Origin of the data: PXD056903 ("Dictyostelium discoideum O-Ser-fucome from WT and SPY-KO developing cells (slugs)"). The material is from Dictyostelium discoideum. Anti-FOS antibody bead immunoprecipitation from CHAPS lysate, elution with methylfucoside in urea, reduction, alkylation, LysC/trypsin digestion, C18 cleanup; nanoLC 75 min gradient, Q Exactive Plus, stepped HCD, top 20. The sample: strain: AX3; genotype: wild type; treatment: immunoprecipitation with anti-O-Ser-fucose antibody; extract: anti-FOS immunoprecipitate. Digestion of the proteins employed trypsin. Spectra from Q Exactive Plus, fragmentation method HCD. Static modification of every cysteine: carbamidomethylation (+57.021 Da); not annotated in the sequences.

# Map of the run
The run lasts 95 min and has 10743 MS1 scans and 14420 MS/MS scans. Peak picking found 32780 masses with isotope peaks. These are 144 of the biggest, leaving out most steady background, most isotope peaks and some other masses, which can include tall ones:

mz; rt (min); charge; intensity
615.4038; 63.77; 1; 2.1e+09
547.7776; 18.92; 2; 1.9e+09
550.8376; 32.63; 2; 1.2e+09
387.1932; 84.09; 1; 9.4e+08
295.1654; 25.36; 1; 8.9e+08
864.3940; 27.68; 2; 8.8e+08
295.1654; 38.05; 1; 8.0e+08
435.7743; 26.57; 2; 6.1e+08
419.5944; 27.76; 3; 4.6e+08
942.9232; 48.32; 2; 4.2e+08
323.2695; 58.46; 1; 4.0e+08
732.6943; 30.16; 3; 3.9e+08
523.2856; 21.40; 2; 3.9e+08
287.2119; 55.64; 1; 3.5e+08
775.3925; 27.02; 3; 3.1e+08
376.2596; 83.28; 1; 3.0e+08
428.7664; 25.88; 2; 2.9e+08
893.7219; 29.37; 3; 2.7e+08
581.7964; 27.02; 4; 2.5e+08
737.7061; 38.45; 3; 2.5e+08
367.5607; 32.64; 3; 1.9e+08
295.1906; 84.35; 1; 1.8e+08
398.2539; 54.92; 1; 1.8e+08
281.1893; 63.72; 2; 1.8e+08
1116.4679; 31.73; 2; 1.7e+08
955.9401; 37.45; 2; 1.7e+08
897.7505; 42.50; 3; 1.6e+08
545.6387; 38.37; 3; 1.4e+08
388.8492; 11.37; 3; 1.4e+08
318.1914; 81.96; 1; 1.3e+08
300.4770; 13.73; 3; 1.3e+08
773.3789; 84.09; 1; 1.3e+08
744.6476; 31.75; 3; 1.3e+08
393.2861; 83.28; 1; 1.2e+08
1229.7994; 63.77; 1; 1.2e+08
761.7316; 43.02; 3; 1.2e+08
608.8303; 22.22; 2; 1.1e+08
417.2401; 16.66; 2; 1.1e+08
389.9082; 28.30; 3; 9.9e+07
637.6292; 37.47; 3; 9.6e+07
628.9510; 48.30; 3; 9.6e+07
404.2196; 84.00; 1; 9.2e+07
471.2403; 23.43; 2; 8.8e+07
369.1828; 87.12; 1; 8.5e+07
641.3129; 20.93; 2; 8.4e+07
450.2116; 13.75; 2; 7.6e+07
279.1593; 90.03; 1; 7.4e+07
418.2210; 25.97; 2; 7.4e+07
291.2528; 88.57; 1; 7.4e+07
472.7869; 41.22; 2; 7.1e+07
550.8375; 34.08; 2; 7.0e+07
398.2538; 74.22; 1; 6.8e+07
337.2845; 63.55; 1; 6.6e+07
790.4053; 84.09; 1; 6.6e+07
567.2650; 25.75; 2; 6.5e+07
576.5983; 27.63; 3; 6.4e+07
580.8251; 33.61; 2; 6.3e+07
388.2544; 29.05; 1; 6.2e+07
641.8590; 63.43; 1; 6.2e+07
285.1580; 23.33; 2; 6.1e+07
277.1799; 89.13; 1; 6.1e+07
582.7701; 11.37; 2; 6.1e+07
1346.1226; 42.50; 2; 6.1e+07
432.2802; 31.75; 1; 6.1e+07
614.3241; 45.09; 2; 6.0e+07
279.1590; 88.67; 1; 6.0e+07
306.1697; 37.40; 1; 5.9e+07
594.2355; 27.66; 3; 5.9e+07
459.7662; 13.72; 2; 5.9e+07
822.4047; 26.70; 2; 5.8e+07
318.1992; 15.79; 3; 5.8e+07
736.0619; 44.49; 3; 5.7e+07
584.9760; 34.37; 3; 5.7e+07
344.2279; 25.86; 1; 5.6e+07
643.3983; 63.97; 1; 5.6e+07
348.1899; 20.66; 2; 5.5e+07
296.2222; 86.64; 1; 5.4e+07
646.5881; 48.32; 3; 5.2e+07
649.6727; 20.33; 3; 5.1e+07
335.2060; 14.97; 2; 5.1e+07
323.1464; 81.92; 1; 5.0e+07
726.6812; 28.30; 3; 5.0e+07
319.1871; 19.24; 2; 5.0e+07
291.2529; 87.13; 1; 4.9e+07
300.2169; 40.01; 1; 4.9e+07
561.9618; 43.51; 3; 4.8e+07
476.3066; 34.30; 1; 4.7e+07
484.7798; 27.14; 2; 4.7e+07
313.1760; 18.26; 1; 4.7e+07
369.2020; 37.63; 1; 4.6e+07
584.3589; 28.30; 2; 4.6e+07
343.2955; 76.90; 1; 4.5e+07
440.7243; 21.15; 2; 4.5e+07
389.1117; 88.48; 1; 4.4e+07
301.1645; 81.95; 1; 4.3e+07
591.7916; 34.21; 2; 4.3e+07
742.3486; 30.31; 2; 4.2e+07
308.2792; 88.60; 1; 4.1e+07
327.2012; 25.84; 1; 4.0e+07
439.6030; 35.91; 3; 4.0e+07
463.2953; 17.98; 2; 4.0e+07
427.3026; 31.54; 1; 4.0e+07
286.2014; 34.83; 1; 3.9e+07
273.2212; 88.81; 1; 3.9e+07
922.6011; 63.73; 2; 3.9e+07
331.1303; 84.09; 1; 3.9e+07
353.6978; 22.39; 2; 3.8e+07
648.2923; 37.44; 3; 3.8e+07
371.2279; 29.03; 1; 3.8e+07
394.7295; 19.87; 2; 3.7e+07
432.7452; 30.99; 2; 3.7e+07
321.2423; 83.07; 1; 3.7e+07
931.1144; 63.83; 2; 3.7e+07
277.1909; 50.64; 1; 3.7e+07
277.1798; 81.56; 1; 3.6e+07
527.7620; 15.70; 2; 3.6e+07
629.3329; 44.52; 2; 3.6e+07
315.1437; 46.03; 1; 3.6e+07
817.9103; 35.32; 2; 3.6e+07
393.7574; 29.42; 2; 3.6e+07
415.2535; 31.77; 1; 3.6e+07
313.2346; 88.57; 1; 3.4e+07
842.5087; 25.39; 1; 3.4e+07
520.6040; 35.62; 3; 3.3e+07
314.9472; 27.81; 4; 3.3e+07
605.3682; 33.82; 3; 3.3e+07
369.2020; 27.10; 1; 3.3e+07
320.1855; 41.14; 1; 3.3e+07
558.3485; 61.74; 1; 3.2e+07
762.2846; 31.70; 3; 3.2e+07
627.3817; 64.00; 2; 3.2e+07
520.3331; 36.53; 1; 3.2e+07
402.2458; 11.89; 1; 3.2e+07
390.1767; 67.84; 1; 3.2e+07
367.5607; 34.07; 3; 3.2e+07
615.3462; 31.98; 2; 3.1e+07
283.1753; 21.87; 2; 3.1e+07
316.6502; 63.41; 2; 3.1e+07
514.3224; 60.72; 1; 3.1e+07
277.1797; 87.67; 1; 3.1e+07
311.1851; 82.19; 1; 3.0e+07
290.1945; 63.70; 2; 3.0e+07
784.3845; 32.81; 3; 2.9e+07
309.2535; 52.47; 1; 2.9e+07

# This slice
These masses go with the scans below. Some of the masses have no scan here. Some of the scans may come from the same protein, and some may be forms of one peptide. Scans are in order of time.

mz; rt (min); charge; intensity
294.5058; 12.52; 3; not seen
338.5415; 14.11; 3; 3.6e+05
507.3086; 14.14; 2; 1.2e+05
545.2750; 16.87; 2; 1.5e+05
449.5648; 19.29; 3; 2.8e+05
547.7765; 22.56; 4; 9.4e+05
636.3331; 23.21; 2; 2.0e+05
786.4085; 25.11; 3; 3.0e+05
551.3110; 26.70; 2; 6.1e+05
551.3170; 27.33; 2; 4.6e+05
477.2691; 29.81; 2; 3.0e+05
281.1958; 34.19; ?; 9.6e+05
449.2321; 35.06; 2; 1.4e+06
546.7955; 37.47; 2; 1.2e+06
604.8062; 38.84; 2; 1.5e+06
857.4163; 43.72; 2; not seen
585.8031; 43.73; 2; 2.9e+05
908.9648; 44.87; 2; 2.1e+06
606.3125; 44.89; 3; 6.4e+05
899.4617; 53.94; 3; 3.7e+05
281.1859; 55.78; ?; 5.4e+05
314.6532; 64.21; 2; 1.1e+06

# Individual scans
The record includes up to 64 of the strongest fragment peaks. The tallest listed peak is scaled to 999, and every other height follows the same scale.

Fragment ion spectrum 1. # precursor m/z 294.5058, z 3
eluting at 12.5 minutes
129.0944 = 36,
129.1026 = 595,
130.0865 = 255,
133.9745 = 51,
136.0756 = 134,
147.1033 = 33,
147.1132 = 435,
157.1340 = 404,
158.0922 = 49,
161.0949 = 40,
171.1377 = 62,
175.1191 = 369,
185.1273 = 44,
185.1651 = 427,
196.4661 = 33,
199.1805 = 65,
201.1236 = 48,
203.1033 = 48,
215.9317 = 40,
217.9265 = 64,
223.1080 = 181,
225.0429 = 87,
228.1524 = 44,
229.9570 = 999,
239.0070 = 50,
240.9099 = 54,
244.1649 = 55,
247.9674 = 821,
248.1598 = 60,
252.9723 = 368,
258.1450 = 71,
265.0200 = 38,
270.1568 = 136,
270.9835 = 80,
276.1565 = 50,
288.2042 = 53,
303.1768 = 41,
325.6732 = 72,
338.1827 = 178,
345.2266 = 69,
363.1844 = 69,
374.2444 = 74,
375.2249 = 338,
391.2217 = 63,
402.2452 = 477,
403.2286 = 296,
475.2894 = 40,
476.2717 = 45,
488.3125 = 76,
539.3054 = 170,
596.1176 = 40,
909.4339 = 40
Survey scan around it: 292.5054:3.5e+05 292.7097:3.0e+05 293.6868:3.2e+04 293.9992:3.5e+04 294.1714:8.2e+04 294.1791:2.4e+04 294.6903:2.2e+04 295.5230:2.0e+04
First choice: VIEHNIR isolated at M+1
Est. probability: 99%
Close rivals: n/a
From: 26S proteasome non-ATPase regulatory subunit 12 (psmD12, Q54UJ0)
What each peak is:
y1-NH3	158.09
y1	175.12
a2	185.17
y4^2+	270.16
y2	288.20
y5-H2O^2+	325.67
y6^2+	391.22
y3	402.25
y4	539.31

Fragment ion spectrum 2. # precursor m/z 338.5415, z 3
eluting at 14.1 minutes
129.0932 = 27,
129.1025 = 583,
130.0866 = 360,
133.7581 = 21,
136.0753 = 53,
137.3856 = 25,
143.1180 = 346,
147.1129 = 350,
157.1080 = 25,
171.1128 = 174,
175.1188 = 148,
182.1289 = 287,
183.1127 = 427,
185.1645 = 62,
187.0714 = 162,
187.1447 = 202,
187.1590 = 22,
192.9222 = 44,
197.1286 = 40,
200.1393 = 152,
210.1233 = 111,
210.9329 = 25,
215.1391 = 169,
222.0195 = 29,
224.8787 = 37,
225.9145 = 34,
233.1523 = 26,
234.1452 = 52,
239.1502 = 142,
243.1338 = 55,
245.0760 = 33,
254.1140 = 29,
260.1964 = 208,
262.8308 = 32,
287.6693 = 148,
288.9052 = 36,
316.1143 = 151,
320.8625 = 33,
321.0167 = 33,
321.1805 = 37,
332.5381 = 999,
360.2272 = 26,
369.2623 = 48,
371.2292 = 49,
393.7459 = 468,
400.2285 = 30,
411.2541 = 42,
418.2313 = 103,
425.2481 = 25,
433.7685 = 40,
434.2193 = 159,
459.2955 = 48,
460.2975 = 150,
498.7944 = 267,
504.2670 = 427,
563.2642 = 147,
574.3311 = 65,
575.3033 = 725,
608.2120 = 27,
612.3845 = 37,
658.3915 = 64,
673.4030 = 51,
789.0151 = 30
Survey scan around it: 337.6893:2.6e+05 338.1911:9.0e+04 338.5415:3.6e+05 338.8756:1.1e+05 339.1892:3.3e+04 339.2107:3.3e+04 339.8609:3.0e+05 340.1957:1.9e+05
First choice: QVLVRPSSK
Est. probability: 99%
Close rivals: n/a
From: Small ribosomal subunit protein uS8 (rps15a, P46793)
What each peak is:
y1-H2O	129.10
y1-NH3	130.09
y1	147.11
a2	200.14
b2-H2O	210.12
y2	234.15
y7^3+	262.83
y5^2+	287.67
y3	321.18
prec-H2O^3+	332.54
int. LVR	369.26
y7^2+	393.75
y4	418.23
b8-H2O^2+	425.25
y5	574.33
y6	673.40

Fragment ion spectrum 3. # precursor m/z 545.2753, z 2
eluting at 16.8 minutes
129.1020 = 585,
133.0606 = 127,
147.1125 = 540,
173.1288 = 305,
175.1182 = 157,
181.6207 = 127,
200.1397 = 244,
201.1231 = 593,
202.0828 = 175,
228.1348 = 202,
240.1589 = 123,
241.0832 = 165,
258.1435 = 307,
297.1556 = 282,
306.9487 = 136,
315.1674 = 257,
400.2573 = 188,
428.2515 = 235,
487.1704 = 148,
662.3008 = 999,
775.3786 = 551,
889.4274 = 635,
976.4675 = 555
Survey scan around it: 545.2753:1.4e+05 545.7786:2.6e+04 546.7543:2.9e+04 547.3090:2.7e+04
First choice: LSNIEEEQK
Est. probability: 90%
Close rivals: n/a
From: UspA domain-containing protein (DDB_G0292922, Q54CH2)
What each peak is:
y1-H2O	129.10
y1	147.11
a2	173.13
int. NI-CO	200.14
b2	201.12
int. SN	202.08
int. NI	228.13
y2-NH3	258.14
b3-H2O	297.16
b3	315.17
a4	400.26
b4	428.25
y5	662.30
y6	775.38
y7	889.43
y8	976.47

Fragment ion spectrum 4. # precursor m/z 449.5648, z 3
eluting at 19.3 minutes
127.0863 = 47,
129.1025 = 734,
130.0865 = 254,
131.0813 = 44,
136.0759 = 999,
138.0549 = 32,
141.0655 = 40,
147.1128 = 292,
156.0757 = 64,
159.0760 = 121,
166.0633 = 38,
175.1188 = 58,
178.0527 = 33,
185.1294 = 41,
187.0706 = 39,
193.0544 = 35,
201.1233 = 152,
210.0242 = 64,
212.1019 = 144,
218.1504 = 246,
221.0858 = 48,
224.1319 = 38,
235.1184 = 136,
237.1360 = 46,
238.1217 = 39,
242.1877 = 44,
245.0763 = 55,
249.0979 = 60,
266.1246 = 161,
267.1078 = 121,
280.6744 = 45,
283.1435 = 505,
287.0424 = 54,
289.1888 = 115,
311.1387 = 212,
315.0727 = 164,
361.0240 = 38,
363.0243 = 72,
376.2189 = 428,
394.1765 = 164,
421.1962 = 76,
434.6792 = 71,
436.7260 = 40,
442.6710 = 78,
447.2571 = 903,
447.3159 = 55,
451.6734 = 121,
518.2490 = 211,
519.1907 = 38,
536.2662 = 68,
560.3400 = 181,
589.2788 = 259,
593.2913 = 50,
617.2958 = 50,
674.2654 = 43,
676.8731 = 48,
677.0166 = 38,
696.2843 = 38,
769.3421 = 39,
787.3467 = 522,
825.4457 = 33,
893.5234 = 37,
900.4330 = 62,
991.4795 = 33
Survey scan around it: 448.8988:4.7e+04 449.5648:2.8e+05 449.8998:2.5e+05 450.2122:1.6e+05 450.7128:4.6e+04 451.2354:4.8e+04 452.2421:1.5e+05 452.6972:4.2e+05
First choice: IKEDEGDIASAAK
Est. probability: 99%
Close rivals: n/a
From: 26S proteasome non-ATPase regulatory subunit 12 (psmD12, Q54UJ0)
What each peak is:
y1-H2O	129.10
y1-NH3	130.09
int. AS-CO	131.08
int. AS-H2O	141.07
y1	147.11
int. AS	159.08
int. IA	185.13
int. EG	187.07
y2-NH3	201.12
y2	218.15
y5^2+	224.13
b4-NH3^2+	235.12
b2	242.19
int. ED	245.08
y6^2+	280.67
y3	289.19
y4	376.22
b7^2+	394.18
y5	447.26
y6	560.34
y12^2+	617.30
b7-H2O	769.34
b7	787.35
b8	900.43

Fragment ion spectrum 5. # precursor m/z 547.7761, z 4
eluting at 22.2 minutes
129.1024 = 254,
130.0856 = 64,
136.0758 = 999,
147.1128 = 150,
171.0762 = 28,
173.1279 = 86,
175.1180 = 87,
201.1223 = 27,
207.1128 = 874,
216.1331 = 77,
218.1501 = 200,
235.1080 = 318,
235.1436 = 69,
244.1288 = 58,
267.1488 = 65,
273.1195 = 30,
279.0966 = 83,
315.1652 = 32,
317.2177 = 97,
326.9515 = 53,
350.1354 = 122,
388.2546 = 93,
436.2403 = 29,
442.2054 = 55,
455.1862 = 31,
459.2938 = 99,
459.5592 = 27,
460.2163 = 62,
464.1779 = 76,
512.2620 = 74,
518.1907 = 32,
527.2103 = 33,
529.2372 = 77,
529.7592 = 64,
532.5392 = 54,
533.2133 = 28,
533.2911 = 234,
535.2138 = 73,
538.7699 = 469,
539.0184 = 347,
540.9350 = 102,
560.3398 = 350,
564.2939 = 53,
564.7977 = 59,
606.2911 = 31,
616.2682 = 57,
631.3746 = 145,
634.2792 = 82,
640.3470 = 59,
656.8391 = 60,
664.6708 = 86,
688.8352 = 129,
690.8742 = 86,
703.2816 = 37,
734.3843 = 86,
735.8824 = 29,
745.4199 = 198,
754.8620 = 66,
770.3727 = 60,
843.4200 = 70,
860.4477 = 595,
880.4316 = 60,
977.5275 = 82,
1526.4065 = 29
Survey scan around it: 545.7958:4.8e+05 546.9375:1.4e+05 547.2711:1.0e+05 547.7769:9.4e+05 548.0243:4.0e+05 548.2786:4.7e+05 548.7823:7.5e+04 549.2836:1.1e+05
First choice: not identified

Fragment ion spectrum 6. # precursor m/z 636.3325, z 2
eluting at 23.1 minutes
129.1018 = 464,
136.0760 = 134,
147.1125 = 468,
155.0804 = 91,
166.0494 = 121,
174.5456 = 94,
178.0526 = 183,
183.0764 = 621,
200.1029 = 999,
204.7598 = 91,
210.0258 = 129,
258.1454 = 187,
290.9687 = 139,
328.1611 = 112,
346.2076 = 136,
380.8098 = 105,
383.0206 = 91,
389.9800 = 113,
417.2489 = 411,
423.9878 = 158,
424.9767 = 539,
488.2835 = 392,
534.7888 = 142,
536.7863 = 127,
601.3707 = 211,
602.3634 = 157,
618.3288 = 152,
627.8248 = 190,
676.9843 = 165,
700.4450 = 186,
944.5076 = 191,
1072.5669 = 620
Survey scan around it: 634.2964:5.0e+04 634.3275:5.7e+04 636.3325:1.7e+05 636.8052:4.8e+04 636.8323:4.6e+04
First choice: AQQDEVLAAAQK
Est. probability: 99%
Close rivals: n/a
From: Actin binding protein (DDB_G0281499, Q54TU2)
What each peak is:
y1-H2O	129.10
y1	147.11
b2-NH3	183.08
b2	200.10
y2-NH3	258.15
b3	328.16
y3	346.21
y4	417.25
y5	488.28
y10^2+	536.79
y6	601.37
prec-NH3^2+	627.82
y7	700.45
y9	944.51
y10	1072.57

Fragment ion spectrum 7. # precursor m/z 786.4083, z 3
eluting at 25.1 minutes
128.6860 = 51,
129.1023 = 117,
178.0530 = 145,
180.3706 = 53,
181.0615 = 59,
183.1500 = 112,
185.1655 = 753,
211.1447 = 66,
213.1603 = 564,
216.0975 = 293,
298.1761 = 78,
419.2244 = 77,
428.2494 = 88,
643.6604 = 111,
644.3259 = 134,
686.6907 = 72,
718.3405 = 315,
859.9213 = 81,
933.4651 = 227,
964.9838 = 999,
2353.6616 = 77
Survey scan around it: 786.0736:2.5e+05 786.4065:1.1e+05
First choice: LVSQPISNAANNTISKPSDNASK isolated at M+1
Est. probability: 90%
Close rivals: n/a
From: Actin binding protein (DDB_G0281499, Q54TU2)
What each peak is:
y1-H2O	129.10
int. PI-CO	183.15
a2	185.17
int. PI	211.14
b2	213.16
int. SQ	216.10
int. PIS	298.18
y4	419.22
b4	428.25
y7	718.34
y17^2+	859.92
y9	933.47
y19^2+	964.98

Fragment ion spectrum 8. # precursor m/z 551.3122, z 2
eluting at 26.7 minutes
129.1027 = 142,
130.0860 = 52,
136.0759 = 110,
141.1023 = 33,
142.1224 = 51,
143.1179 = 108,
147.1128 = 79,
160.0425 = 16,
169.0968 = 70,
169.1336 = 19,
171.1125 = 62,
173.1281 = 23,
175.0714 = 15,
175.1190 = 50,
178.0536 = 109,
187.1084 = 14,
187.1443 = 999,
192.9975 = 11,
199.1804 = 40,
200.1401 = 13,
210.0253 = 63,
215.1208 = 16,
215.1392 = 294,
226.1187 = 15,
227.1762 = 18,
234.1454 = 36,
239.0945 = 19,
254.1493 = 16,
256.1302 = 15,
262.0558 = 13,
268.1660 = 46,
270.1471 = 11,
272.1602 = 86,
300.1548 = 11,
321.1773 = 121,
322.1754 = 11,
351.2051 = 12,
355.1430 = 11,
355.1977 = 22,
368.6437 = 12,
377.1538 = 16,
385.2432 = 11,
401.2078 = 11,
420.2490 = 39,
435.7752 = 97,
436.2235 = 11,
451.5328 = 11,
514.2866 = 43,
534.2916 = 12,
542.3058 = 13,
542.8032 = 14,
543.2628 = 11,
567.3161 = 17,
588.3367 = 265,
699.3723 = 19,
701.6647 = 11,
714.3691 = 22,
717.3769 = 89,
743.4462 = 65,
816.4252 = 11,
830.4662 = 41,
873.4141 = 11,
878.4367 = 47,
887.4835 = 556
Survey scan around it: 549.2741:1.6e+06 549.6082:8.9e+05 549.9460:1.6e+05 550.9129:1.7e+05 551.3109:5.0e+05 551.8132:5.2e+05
First choice: TIGLEPAVSSK
Est. probability: 99%
Close rivals: n/a
From: 26S proteasome non-ATPase regulatory subunit 12 (psmD12, Q54UJ0)
What each peak is:
y1-H2O	129.10
y1-NH3	130.09
int. PA-CO	141.10
int. IG-CO	143.12
y1	147.11
int. PA	169.10
int. IG	171.11
int. SS	175.07
int. VS	187.11
a2	187.14
b2	215.14
y2	234.15
b3-H2O	254.15
int. PAV	268.17
b3	272.16
int. GLE	300.15
y3	321.18
int. PAVS	355.20
b4	385.24
y4	420.25
b5	514.29
prec-H2O^2+	542.31
prec-NH3^2+	542.80
y6	588.34
y7-H2O	699.37
y7	717.38
y8	830.47
y9	887.48

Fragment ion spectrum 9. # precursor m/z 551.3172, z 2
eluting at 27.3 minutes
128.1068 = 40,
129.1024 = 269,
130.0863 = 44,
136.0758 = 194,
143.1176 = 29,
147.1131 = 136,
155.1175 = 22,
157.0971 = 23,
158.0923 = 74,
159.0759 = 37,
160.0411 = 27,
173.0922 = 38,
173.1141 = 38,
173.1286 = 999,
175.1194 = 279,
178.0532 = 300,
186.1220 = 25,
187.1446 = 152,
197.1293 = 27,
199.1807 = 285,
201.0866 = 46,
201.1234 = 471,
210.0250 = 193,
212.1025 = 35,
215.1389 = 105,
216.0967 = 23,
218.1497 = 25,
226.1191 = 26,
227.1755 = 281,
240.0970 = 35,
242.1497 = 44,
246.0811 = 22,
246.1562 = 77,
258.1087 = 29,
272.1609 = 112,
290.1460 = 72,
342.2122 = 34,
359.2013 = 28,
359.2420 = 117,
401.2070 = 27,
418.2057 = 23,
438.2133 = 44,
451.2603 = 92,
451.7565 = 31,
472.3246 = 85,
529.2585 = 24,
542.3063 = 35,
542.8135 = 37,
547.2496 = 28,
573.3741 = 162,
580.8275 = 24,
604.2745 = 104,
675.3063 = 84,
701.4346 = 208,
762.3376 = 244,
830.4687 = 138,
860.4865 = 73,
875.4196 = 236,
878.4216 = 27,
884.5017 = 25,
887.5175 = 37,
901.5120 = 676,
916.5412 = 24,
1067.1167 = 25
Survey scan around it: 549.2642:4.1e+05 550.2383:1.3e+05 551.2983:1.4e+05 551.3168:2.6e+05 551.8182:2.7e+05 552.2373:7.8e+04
First choice: TVAEQTLLAR
Est. probability: 99%
Close rivals: n/a
From: Actin binding protein (DDB_G0281499, Q54TU2)
What each peak is:
y1-NH3	158.09
int. AE-CO	173.09
a2	173.13
y1	175.12
int. TL-CO	187.14
int. TL-H2O	197.13
int. LL-CO	199.18
int. AE	201.09
b2	201.12
int. TL	215.14
int. LL	227.18
int. EQ-H2O	240.10
y2	246.16
int. EQ	258.11
b3	272.16
y3-NH3	342.21
y3	359.24
b4	401.21
y8^2+	451.26
y4	472.32
b5	529.26
prec-H2O^2+	542.31
y5	573.37
y6	701.43
y7	830.47
y8	901.51

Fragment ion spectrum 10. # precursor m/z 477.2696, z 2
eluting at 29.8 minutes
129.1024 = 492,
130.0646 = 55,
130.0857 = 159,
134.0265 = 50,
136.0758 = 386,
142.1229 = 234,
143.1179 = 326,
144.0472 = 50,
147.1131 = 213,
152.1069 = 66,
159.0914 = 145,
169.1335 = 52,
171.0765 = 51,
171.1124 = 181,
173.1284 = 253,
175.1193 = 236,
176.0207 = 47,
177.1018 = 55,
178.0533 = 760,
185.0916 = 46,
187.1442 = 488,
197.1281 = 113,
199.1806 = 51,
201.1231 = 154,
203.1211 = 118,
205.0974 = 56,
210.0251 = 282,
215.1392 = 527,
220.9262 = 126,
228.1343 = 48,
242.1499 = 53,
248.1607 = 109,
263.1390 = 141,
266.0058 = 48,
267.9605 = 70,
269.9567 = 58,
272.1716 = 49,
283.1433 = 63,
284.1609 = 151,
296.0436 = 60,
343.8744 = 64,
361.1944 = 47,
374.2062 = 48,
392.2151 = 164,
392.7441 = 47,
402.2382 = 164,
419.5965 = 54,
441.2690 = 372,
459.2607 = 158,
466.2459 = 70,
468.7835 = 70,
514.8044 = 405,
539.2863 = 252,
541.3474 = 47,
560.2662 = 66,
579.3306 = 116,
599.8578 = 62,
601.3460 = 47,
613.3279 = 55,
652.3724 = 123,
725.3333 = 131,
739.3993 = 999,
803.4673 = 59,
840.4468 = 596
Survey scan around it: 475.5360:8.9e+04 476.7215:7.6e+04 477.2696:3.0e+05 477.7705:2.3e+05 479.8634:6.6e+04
First choice: ITSLFGSTK
Est. probability: 99%
Close rivals: n/a
From: Biogenesis of lysosome-related organelles complex 1 subunit 7 (DDB_G0283001, Q54RP3)
What each peak is:
y1-H2O	129.10
y1-NH3	130.09
y1	147.11
a2	187.14
b2-H2O	197.13
b2	215.14
y2	248.16
b3-H2O	284.16
y7-H2O^2+	361.19
y4-H2O	374.21
y4	392.22
y5	539.29
y6	652.37
y7	739.40
y8	840.45

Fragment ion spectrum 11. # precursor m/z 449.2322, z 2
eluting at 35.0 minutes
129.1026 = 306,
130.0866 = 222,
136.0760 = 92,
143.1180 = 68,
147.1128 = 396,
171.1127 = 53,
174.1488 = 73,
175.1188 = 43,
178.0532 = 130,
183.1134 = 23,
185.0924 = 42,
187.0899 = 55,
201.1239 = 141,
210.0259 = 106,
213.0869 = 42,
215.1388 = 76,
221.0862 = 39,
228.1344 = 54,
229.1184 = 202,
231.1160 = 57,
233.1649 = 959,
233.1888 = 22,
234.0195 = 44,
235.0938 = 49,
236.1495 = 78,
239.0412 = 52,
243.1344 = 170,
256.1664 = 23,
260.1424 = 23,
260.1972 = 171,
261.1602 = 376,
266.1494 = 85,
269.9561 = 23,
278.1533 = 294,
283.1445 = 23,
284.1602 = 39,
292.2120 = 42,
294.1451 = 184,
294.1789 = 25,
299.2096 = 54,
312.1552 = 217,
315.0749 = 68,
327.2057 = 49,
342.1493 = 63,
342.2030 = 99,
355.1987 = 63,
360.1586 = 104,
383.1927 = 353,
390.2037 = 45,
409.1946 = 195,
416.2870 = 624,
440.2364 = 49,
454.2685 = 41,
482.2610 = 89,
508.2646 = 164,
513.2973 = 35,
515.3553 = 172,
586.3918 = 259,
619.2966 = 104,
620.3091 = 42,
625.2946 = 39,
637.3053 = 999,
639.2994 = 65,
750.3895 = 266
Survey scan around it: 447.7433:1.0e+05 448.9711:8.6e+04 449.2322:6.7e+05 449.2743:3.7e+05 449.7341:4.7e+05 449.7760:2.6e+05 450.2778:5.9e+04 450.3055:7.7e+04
First choice: FLEVMMK
Est. probability: 99%
Close rivals: n/a
From: Small ribosomal subunit protein uS8 (rps15a, P46793)
What each peak is:
y1-H2O	129.10
y1-NH3	130.09
y1	147.11
int. EV-CO	201.12
int. LE-CO	215.14
int. EV	229.12
int. VM	231.12
a2	233.16
int. LE	243.13
y2-H2O	260.14
b2	261.16
y2	278.15
int. EVM-H2O	342.15
int. LEV	342.20
int. EVM	360.16
b3	390.20
y3	409.19
y4	508.26
y5-H2O	619.30
b5	620.31
y5	637.31
y6	750.39

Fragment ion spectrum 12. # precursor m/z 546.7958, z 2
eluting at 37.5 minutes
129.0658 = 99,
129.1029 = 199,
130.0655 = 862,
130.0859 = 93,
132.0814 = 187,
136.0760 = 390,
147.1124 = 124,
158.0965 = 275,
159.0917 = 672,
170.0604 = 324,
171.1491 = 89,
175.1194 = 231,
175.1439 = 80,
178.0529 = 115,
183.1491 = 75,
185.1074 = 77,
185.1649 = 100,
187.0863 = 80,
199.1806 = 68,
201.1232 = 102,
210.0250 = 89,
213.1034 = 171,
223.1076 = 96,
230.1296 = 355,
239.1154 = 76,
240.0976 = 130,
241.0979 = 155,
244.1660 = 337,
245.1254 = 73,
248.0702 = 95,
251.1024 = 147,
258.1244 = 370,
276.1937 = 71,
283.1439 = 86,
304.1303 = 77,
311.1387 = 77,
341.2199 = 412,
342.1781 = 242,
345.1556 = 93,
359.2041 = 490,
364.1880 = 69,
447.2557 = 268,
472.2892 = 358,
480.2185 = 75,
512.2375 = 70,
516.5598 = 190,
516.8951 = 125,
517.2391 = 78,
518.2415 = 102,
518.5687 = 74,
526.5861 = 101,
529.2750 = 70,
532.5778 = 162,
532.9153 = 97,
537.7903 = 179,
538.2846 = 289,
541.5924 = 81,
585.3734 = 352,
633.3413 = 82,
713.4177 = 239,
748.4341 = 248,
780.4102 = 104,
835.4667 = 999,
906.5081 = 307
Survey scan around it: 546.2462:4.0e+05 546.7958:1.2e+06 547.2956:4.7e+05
First choice: WASYLLPSR
Est. probability: 99%
Close rivals: n/a
From: Small ribosomal subunit protein uS8 (rps15a, P46793)
What each peak is:
immonium Y	136.08
immonium W	159.09
y1	175.12
int. SY-CO	223.11
a2	230.13
y2-NH3	245.13
int. SY	251.10
b2	258.12
y3-NH3	342.18
b3	345.16
y3	359.20
int. SYL	364.19
y4	472.29
prec-H2O^2+	537.79
prec-NH3^2+	538.28
y5	585.37
y6	748.43
y7	835.47
y8	906.51

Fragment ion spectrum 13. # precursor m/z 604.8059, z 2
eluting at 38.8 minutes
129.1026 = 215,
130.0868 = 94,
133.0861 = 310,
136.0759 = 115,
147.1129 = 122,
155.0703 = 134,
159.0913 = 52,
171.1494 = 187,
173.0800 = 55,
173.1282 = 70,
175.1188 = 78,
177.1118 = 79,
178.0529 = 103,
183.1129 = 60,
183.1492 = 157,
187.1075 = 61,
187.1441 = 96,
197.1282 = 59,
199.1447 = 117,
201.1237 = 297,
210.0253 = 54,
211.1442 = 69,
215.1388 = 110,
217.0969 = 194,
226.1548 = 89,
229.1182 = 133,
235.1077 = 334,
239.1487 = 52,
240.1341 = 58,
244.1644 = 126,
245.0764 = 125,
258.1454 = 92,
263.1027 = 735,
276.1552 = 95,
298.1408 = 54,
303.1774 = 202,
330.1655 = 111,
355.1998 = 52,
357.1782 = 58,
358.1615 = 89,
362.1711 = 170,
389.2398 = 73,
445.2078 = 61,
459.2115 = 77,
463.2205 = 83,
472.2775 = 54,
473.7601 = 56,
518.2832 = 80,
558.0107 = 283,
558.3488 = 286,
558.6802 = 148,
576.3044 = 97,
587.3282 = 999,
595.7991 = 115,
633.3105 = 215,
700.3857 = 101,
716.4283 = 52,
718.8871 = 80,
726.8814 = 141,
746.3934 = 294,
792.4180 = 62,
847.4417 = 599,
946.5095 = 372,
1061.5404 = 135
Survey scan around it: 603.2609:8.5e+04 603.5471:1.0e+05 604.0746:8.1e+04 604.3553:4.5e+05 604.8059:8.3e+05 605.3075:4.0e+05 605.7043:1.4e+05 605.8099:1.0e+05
First choice: FDVTLDEIEK
Est. probability: 99%
Close rivals: n/a
From: Small ribosomal subunit protein uS8 (rps15a, P46793)
What each peak is:
y1-H2O	129.10
y1-NH3	130.09
y1	147.11
a2	235.11
y2-H2O	258.15
b2	263.10
y2	276.16
int. TLD	330.17
int. LDE	358.16
b3	362.17
y3	389.24
b4-H2O	445.21
int. TLDE	459.21
b4	463.22
y8^2+	473.76
y4	518.28
b5	576.30
prec-H2O^2+	595.80
y5	633.31
y6	746.39
y7	847.44
y8	946.51
y9	1061.54

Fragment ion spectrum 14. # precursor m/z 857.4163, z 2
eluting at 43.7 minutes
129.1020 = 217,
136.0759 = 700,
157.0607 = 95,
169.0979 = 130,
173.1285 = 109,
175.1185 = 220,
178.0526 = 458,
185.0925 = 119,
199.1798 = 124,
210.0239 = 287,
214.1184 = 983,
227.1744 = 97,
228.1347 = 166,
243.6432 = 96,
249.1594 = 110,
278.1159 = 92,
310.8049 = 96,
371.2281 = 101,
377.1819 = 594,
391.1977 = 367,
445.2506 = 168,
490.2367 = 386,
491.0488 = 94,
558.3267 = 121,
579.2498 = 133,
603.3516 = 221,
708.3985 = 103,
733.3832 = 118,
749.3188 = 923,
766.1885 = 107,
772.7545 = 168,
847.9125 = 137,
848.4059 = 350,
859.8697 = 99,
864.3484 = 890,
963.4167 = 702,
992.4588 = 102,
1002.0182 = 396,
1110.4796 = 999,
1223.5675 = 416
First choice: VNYLLFVDGSDNSNR isolated at M+1
Est. probability: 99%
Close rivals: n/a
From: UspA domain-containing protein (DDB_G0292922, Q54CH2)
What each peak is:
immonium Y	136.08
y1	175.12
int. LL-CO	199.18
b2	214.12
int. LL	227.17
int. NY	278.12
b3	377.18
int. NYL	391.20
y4	490.24
b5	603.35
y7	749.32
prec-H2O^2+	847.91
prec-NH3^2+	848.41
y8	864.35
y9	963.42
y10	1110.48
y11	1223.57

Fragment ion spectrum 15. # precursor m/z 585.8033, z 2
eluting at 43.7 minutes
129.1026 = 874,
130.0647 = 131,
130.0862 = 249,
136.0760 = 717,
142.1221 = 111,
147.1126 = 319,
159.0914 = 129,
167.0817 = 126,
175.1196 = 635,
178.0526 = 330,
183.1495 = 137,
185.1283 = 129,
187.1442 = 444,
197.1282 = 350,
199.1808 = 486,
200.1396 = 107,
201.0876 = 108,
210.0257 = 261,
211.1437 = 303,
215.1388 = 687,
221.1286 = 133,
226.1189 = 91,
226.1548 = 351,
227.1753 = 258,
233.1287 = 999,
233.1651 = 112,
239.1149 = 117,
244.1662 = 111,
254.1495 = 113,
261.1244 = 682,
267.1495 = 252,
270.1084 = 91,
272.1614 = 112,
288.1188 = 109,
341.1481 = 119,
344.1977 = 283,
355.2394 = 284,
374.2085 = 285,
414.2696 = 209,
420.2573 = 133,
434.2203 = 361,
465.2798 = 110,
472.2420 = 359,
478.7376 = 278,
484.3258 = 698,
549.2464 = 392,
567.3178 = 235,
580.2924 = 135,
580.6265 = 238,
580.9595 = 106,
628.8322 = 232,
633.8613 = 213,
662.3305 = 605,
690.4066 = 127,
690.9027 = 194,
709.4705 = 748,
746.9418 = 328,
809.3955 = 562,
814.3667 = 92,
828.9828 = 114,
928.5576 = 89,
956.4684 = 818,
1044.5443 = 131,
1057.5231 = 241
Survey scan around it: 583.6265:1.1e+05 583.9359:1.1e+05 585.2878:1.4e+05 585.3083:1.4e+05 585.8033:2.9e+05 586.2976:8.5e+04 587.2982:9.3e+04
First choice: ITFFIDQMR
Est. probability: 99%
Close rivals: n/a
From: 26S proteasome non-ATPase regulatory subunit 12 (psmD12, Q54UJ0)
What each peak is:
y1	175.12
a2	187.14
b2-H2O	197.13
b2	215.14
b3-H2O	344.20
y3	434.22
y7^2+	478.74
y4	549.25
y5	662.33
y6	809.40
y7	956.47
y8	1057.52

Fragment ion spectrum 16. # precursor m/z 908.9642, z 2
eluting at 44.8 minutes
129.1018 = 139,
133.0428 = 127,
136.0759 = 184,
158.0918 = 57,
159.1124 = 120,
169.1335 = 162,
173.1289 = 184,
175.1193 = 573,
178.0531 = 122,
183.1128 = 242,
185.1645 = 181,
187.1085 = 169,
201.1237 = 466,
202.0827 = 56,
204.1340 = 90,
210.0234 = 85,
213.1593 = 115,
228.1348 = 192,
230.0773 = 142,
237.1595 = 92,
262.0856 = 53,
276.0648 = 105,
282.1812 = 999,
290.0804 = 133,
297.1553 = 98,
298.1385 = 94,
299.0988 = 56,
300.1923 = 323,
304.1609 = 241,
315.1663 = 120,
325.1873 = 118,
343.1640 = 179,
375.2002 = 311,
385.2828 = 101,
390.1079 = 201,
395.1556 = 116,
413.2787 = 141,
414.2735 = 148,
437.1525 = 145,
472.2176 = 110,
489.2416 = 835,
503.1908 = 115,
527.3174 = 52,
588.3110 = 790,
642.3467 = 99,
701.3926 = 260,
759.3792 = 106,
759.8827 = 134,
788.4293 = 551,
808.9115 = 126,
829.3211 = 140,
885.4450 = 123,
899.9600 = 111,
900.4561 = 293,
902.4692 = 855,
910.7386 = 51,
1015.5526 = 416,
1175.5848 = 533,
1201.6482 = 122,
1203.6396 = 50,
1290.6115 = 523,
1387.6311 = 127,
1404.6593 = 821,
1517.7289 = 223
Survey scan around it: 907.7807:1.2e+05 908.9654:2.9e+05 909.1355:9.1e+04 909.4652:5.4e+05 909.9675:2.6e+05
First choice: ISVLNDCLNSIVNAER
Est. probability: 99%
Close rivals: n/a
From: Small ribosomal subunit protein uS8 (rps15a, P46793)
What each peak is:
immonium C(cam)	133.04
y1-NH3	158.09
int. SV-CO	159.11
a2	173.13
y1	175.12
b2-H2O	183.11
int. VL-CO	185.16
int. SV	187.11
b2	201.12
int. NS	202.08
int. VL	213.16
int. LN	228.13
int. ND	230.08
int. DC	276.06
b3-H2O	282.18
int. LNS-H2O	297.16
b3	300.19
y2	304.16
int. LNS	315.17
int. LND	343.16
y3	375.20
a4	385.28
int. NDC	390.11
b4	413.28
y4-NH3	472.22
y4	489.24
int. LNDC	503.19
b5	527.32
y5	588.31
b6	642.35
y6	701.39
y13^2+	759.38
y13^2+ M+1	759.88
y7	788.43
y14^2+	808.91
y8-NH3	885.45
prec-H2O^2+	899.96
prec-NH3^2+	900.46
y8	902.47
y9	1015.55
y10	1175.58
y11	1290.61
y12-NH3	1387.63
y12	1404.66
y13	1517.73

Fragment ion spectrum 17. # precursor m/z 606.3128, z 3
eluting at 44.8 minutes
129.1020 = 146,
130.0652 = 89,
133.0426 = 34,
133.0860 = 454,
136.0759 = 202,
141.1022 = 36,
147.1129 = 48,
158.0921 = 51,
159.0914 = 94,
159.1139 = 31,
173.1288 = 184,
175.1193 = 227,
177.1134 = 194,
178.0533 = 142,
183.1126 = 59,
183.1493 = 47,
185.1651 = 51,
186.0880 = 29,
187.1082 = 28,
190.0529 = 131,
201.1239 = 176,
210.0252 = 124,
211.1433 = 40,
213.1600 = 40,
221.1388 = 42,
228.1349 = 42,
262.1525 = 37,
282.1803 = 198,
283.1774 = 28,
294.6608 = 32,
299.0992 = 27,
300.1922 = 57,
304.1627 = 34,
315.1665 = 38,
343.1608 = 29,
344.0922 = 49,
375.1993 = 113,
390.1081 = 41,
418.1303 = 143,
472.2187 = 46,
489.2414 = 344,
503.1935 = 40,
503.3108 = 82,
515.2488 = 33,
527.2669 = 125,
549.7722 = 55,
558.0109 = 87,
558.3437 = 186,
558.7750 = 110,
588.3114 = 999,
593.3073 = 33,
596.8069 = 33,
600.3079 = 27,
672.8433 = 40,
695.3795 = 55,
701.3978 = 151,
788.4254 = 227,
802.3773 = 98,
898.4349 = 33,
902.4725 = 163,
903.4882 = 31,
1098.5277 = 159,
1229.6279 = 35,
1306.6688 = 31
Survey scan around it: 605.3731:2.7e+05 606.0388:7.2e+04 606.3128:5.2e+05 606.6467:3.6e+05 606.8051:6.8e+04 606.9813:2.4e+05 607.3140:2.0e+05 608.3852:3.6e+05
Same neutral mass as scan 16, at another charge and at about the same time. Shared peaks include scan 16's y1, y2, y3, y4, y5, y6, y7 and y8.
First choice: ISVLNDCLNSIVNAER
Est. probability: 99%
Close rivals: n/a
From: Small ribosomal subunit protein uS8 (rps15a, P46793)
What each peak is:
immonium C(cam)	133.04
y1-NH3	158.09
int. SV-CO	159.11
a2	173.13
y1	175.12
b2-H2O	183.11
int. VL-CO	185.17
int. NA	186.09
int. SV	187.11
b2	201.12
int. VL	213.16
int. LN	228.13
b3-H2O	282.18
y5^2+	294.66
b3	300.19
y2	304.16
int. LNS	315.17
int. LND	343.16
y3	375.20
int. NDC	390.11
y4-NH3	472.22
y4	489.24
int. LNDC	503.19
y5	588.31
prec-H2O^3+	600.31
y6	701.40
y7	788.43
b7	802.38
b8-NH3	898.43
y8	902.47
b10-H2O	1098.53
b11	1229.63

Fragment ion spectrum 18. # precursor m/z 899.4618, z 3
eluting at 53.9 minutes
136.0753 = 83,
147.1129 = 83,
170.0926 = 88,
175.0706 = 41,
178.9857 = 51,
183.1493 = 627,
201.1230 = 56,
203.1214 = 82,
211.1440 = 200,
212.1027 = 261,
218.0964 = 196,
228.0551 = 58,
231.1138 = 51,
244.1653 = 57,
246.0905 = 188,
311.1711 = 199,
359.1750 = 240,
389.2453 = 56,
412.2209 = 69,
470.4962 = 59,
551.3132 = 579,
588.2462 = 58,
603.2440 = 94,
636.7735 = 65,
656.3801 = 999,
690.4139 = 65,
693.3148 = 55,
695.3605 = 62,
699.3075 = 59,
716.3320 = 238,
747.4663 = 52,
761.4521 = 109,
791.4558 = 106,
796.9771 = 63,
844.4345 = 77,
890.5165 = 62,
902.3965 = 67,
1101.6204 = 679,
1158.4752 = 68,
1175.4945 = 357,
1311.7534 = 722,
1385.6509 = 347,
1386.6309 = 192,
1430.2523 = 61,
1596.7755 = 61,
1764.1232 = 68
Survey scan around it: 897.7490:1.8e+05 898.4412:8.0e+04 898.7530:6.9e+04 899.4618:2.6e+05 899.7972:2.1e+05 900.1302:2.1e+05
First choice: NMIEDIGESDAPIPLPNVTSTILEK
Est. probability: 99%
Close rivals: n/a
From: SCF ubiquitin ligase complex protein SKP1b (fpaB-1, Q557E4)
What each peak is:
y1	147.11
int. PI-CO	183.15
int. VT	201.12
int. PI	211.14
int. PN	212.10
a2	218.10
b2	246.09
int. PNV	311.17
b3	359.18
y3	389.25
int. PNVT	412.22
y10^2+	551.31
b5	603.24
y12^2+	656.38
y6	690.41
b6-NH3	699.31
b6	716.33
y14^2+	761.45
y7	791.46
y15^2+	796.98
y8	890.52
b8	902.40
y10	1101.62
b11-NH3	1158.48
b11	1175.49
y12	1311.75
b13	1385.65

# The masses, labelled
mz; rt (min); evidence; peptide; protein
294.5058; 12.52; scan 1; VIEHNIR isolated at M+1; psmD12
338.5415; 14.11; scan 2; QVLVRPSSK; rps15a
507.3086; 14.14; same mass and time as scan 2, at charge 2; QVLVRPSSK; rps15a
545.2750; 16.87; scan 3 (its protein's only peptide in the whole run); LSNIEEEQK; UspA domain-containing protein (Q54CH2) (rests on one peptide)
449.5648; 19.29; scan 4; IKEDEGDIASAAK; psmD12
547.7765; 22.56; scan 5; unknown; -
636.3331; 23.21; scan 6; AQQDEVLAAAQK; Actin binding protein (Q54TU2)
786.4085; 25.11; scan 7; LVSQPISNAANNTISKPSDNASK isolated at M+1; Actin binding protein (Q54TU2)
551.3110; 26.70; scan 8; TIGLEPAVSSK; psmD12
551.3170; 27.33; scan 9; TVAEQTLLAR; Actin binding protein (Q54TU2)
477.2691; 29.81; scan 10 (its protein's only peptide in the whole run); ITSLFGSTK; Biogenesis of lysosome-related organelles complex 1 subunit 7 (Q54RP3) (rests on one peptide)
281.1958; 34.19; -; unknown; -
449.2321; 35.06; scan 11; FLEVMMK; rps15a
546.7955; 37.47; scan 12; WASYLLPSR; rps15a
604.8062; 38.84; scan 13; FDVTLDEIEK; rps15a
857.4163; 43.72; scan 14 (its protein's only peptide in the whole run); VNYLLFVDGSDNSNR isolated at M+1; UspA domain-containing protein (Q54CH2) (rests on one peptide)
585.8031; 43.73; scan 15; ITFFIDQMR; psmD12
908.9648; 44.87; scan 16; ISVLNDCLNSIVNAER; rps15a
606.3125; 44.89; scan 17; ISVLNDCLNSIVNAER; rps15a
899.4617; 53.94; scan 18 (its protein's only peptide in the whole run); NMIEDIGESDAPIPLPNVTSTILEK; fpaB-1 (rests on one peptide)
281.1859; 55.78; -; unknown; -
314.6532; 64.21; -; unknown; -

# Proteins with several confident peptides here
- Scans 1, 4, 8 and 15: 4 peptides of 26S proteasome non-ATPase regulatory subunit 12 (psmD12, Q54UJ0). These scans cover residues 2-12, 153-165, 184-192 and 349-355 of its 447 residues.
- Scans 2, 11, 12, 13, 16 and 17: 5 peptides of Small ribosomal subunit protein uS8 (rps15a, P46793). These scans cover residues 4-19, 24-32, 37-43 and 79-97 of its 130 residues.
- Scans 3 and 14: 2 peptides of UspA domain-containing protein (DDB_G0292922, Q54CH2). These scans cover residues 2-16 and 59-67 of its 148 residues.
- Scans 6, 7 and 9: 3 peptides of Actin binding protein (DDB_G0281499, Q54TU2). These scans cover residues 1306-1328, 1516-1525 and 1633-1644 of its 1784 residues.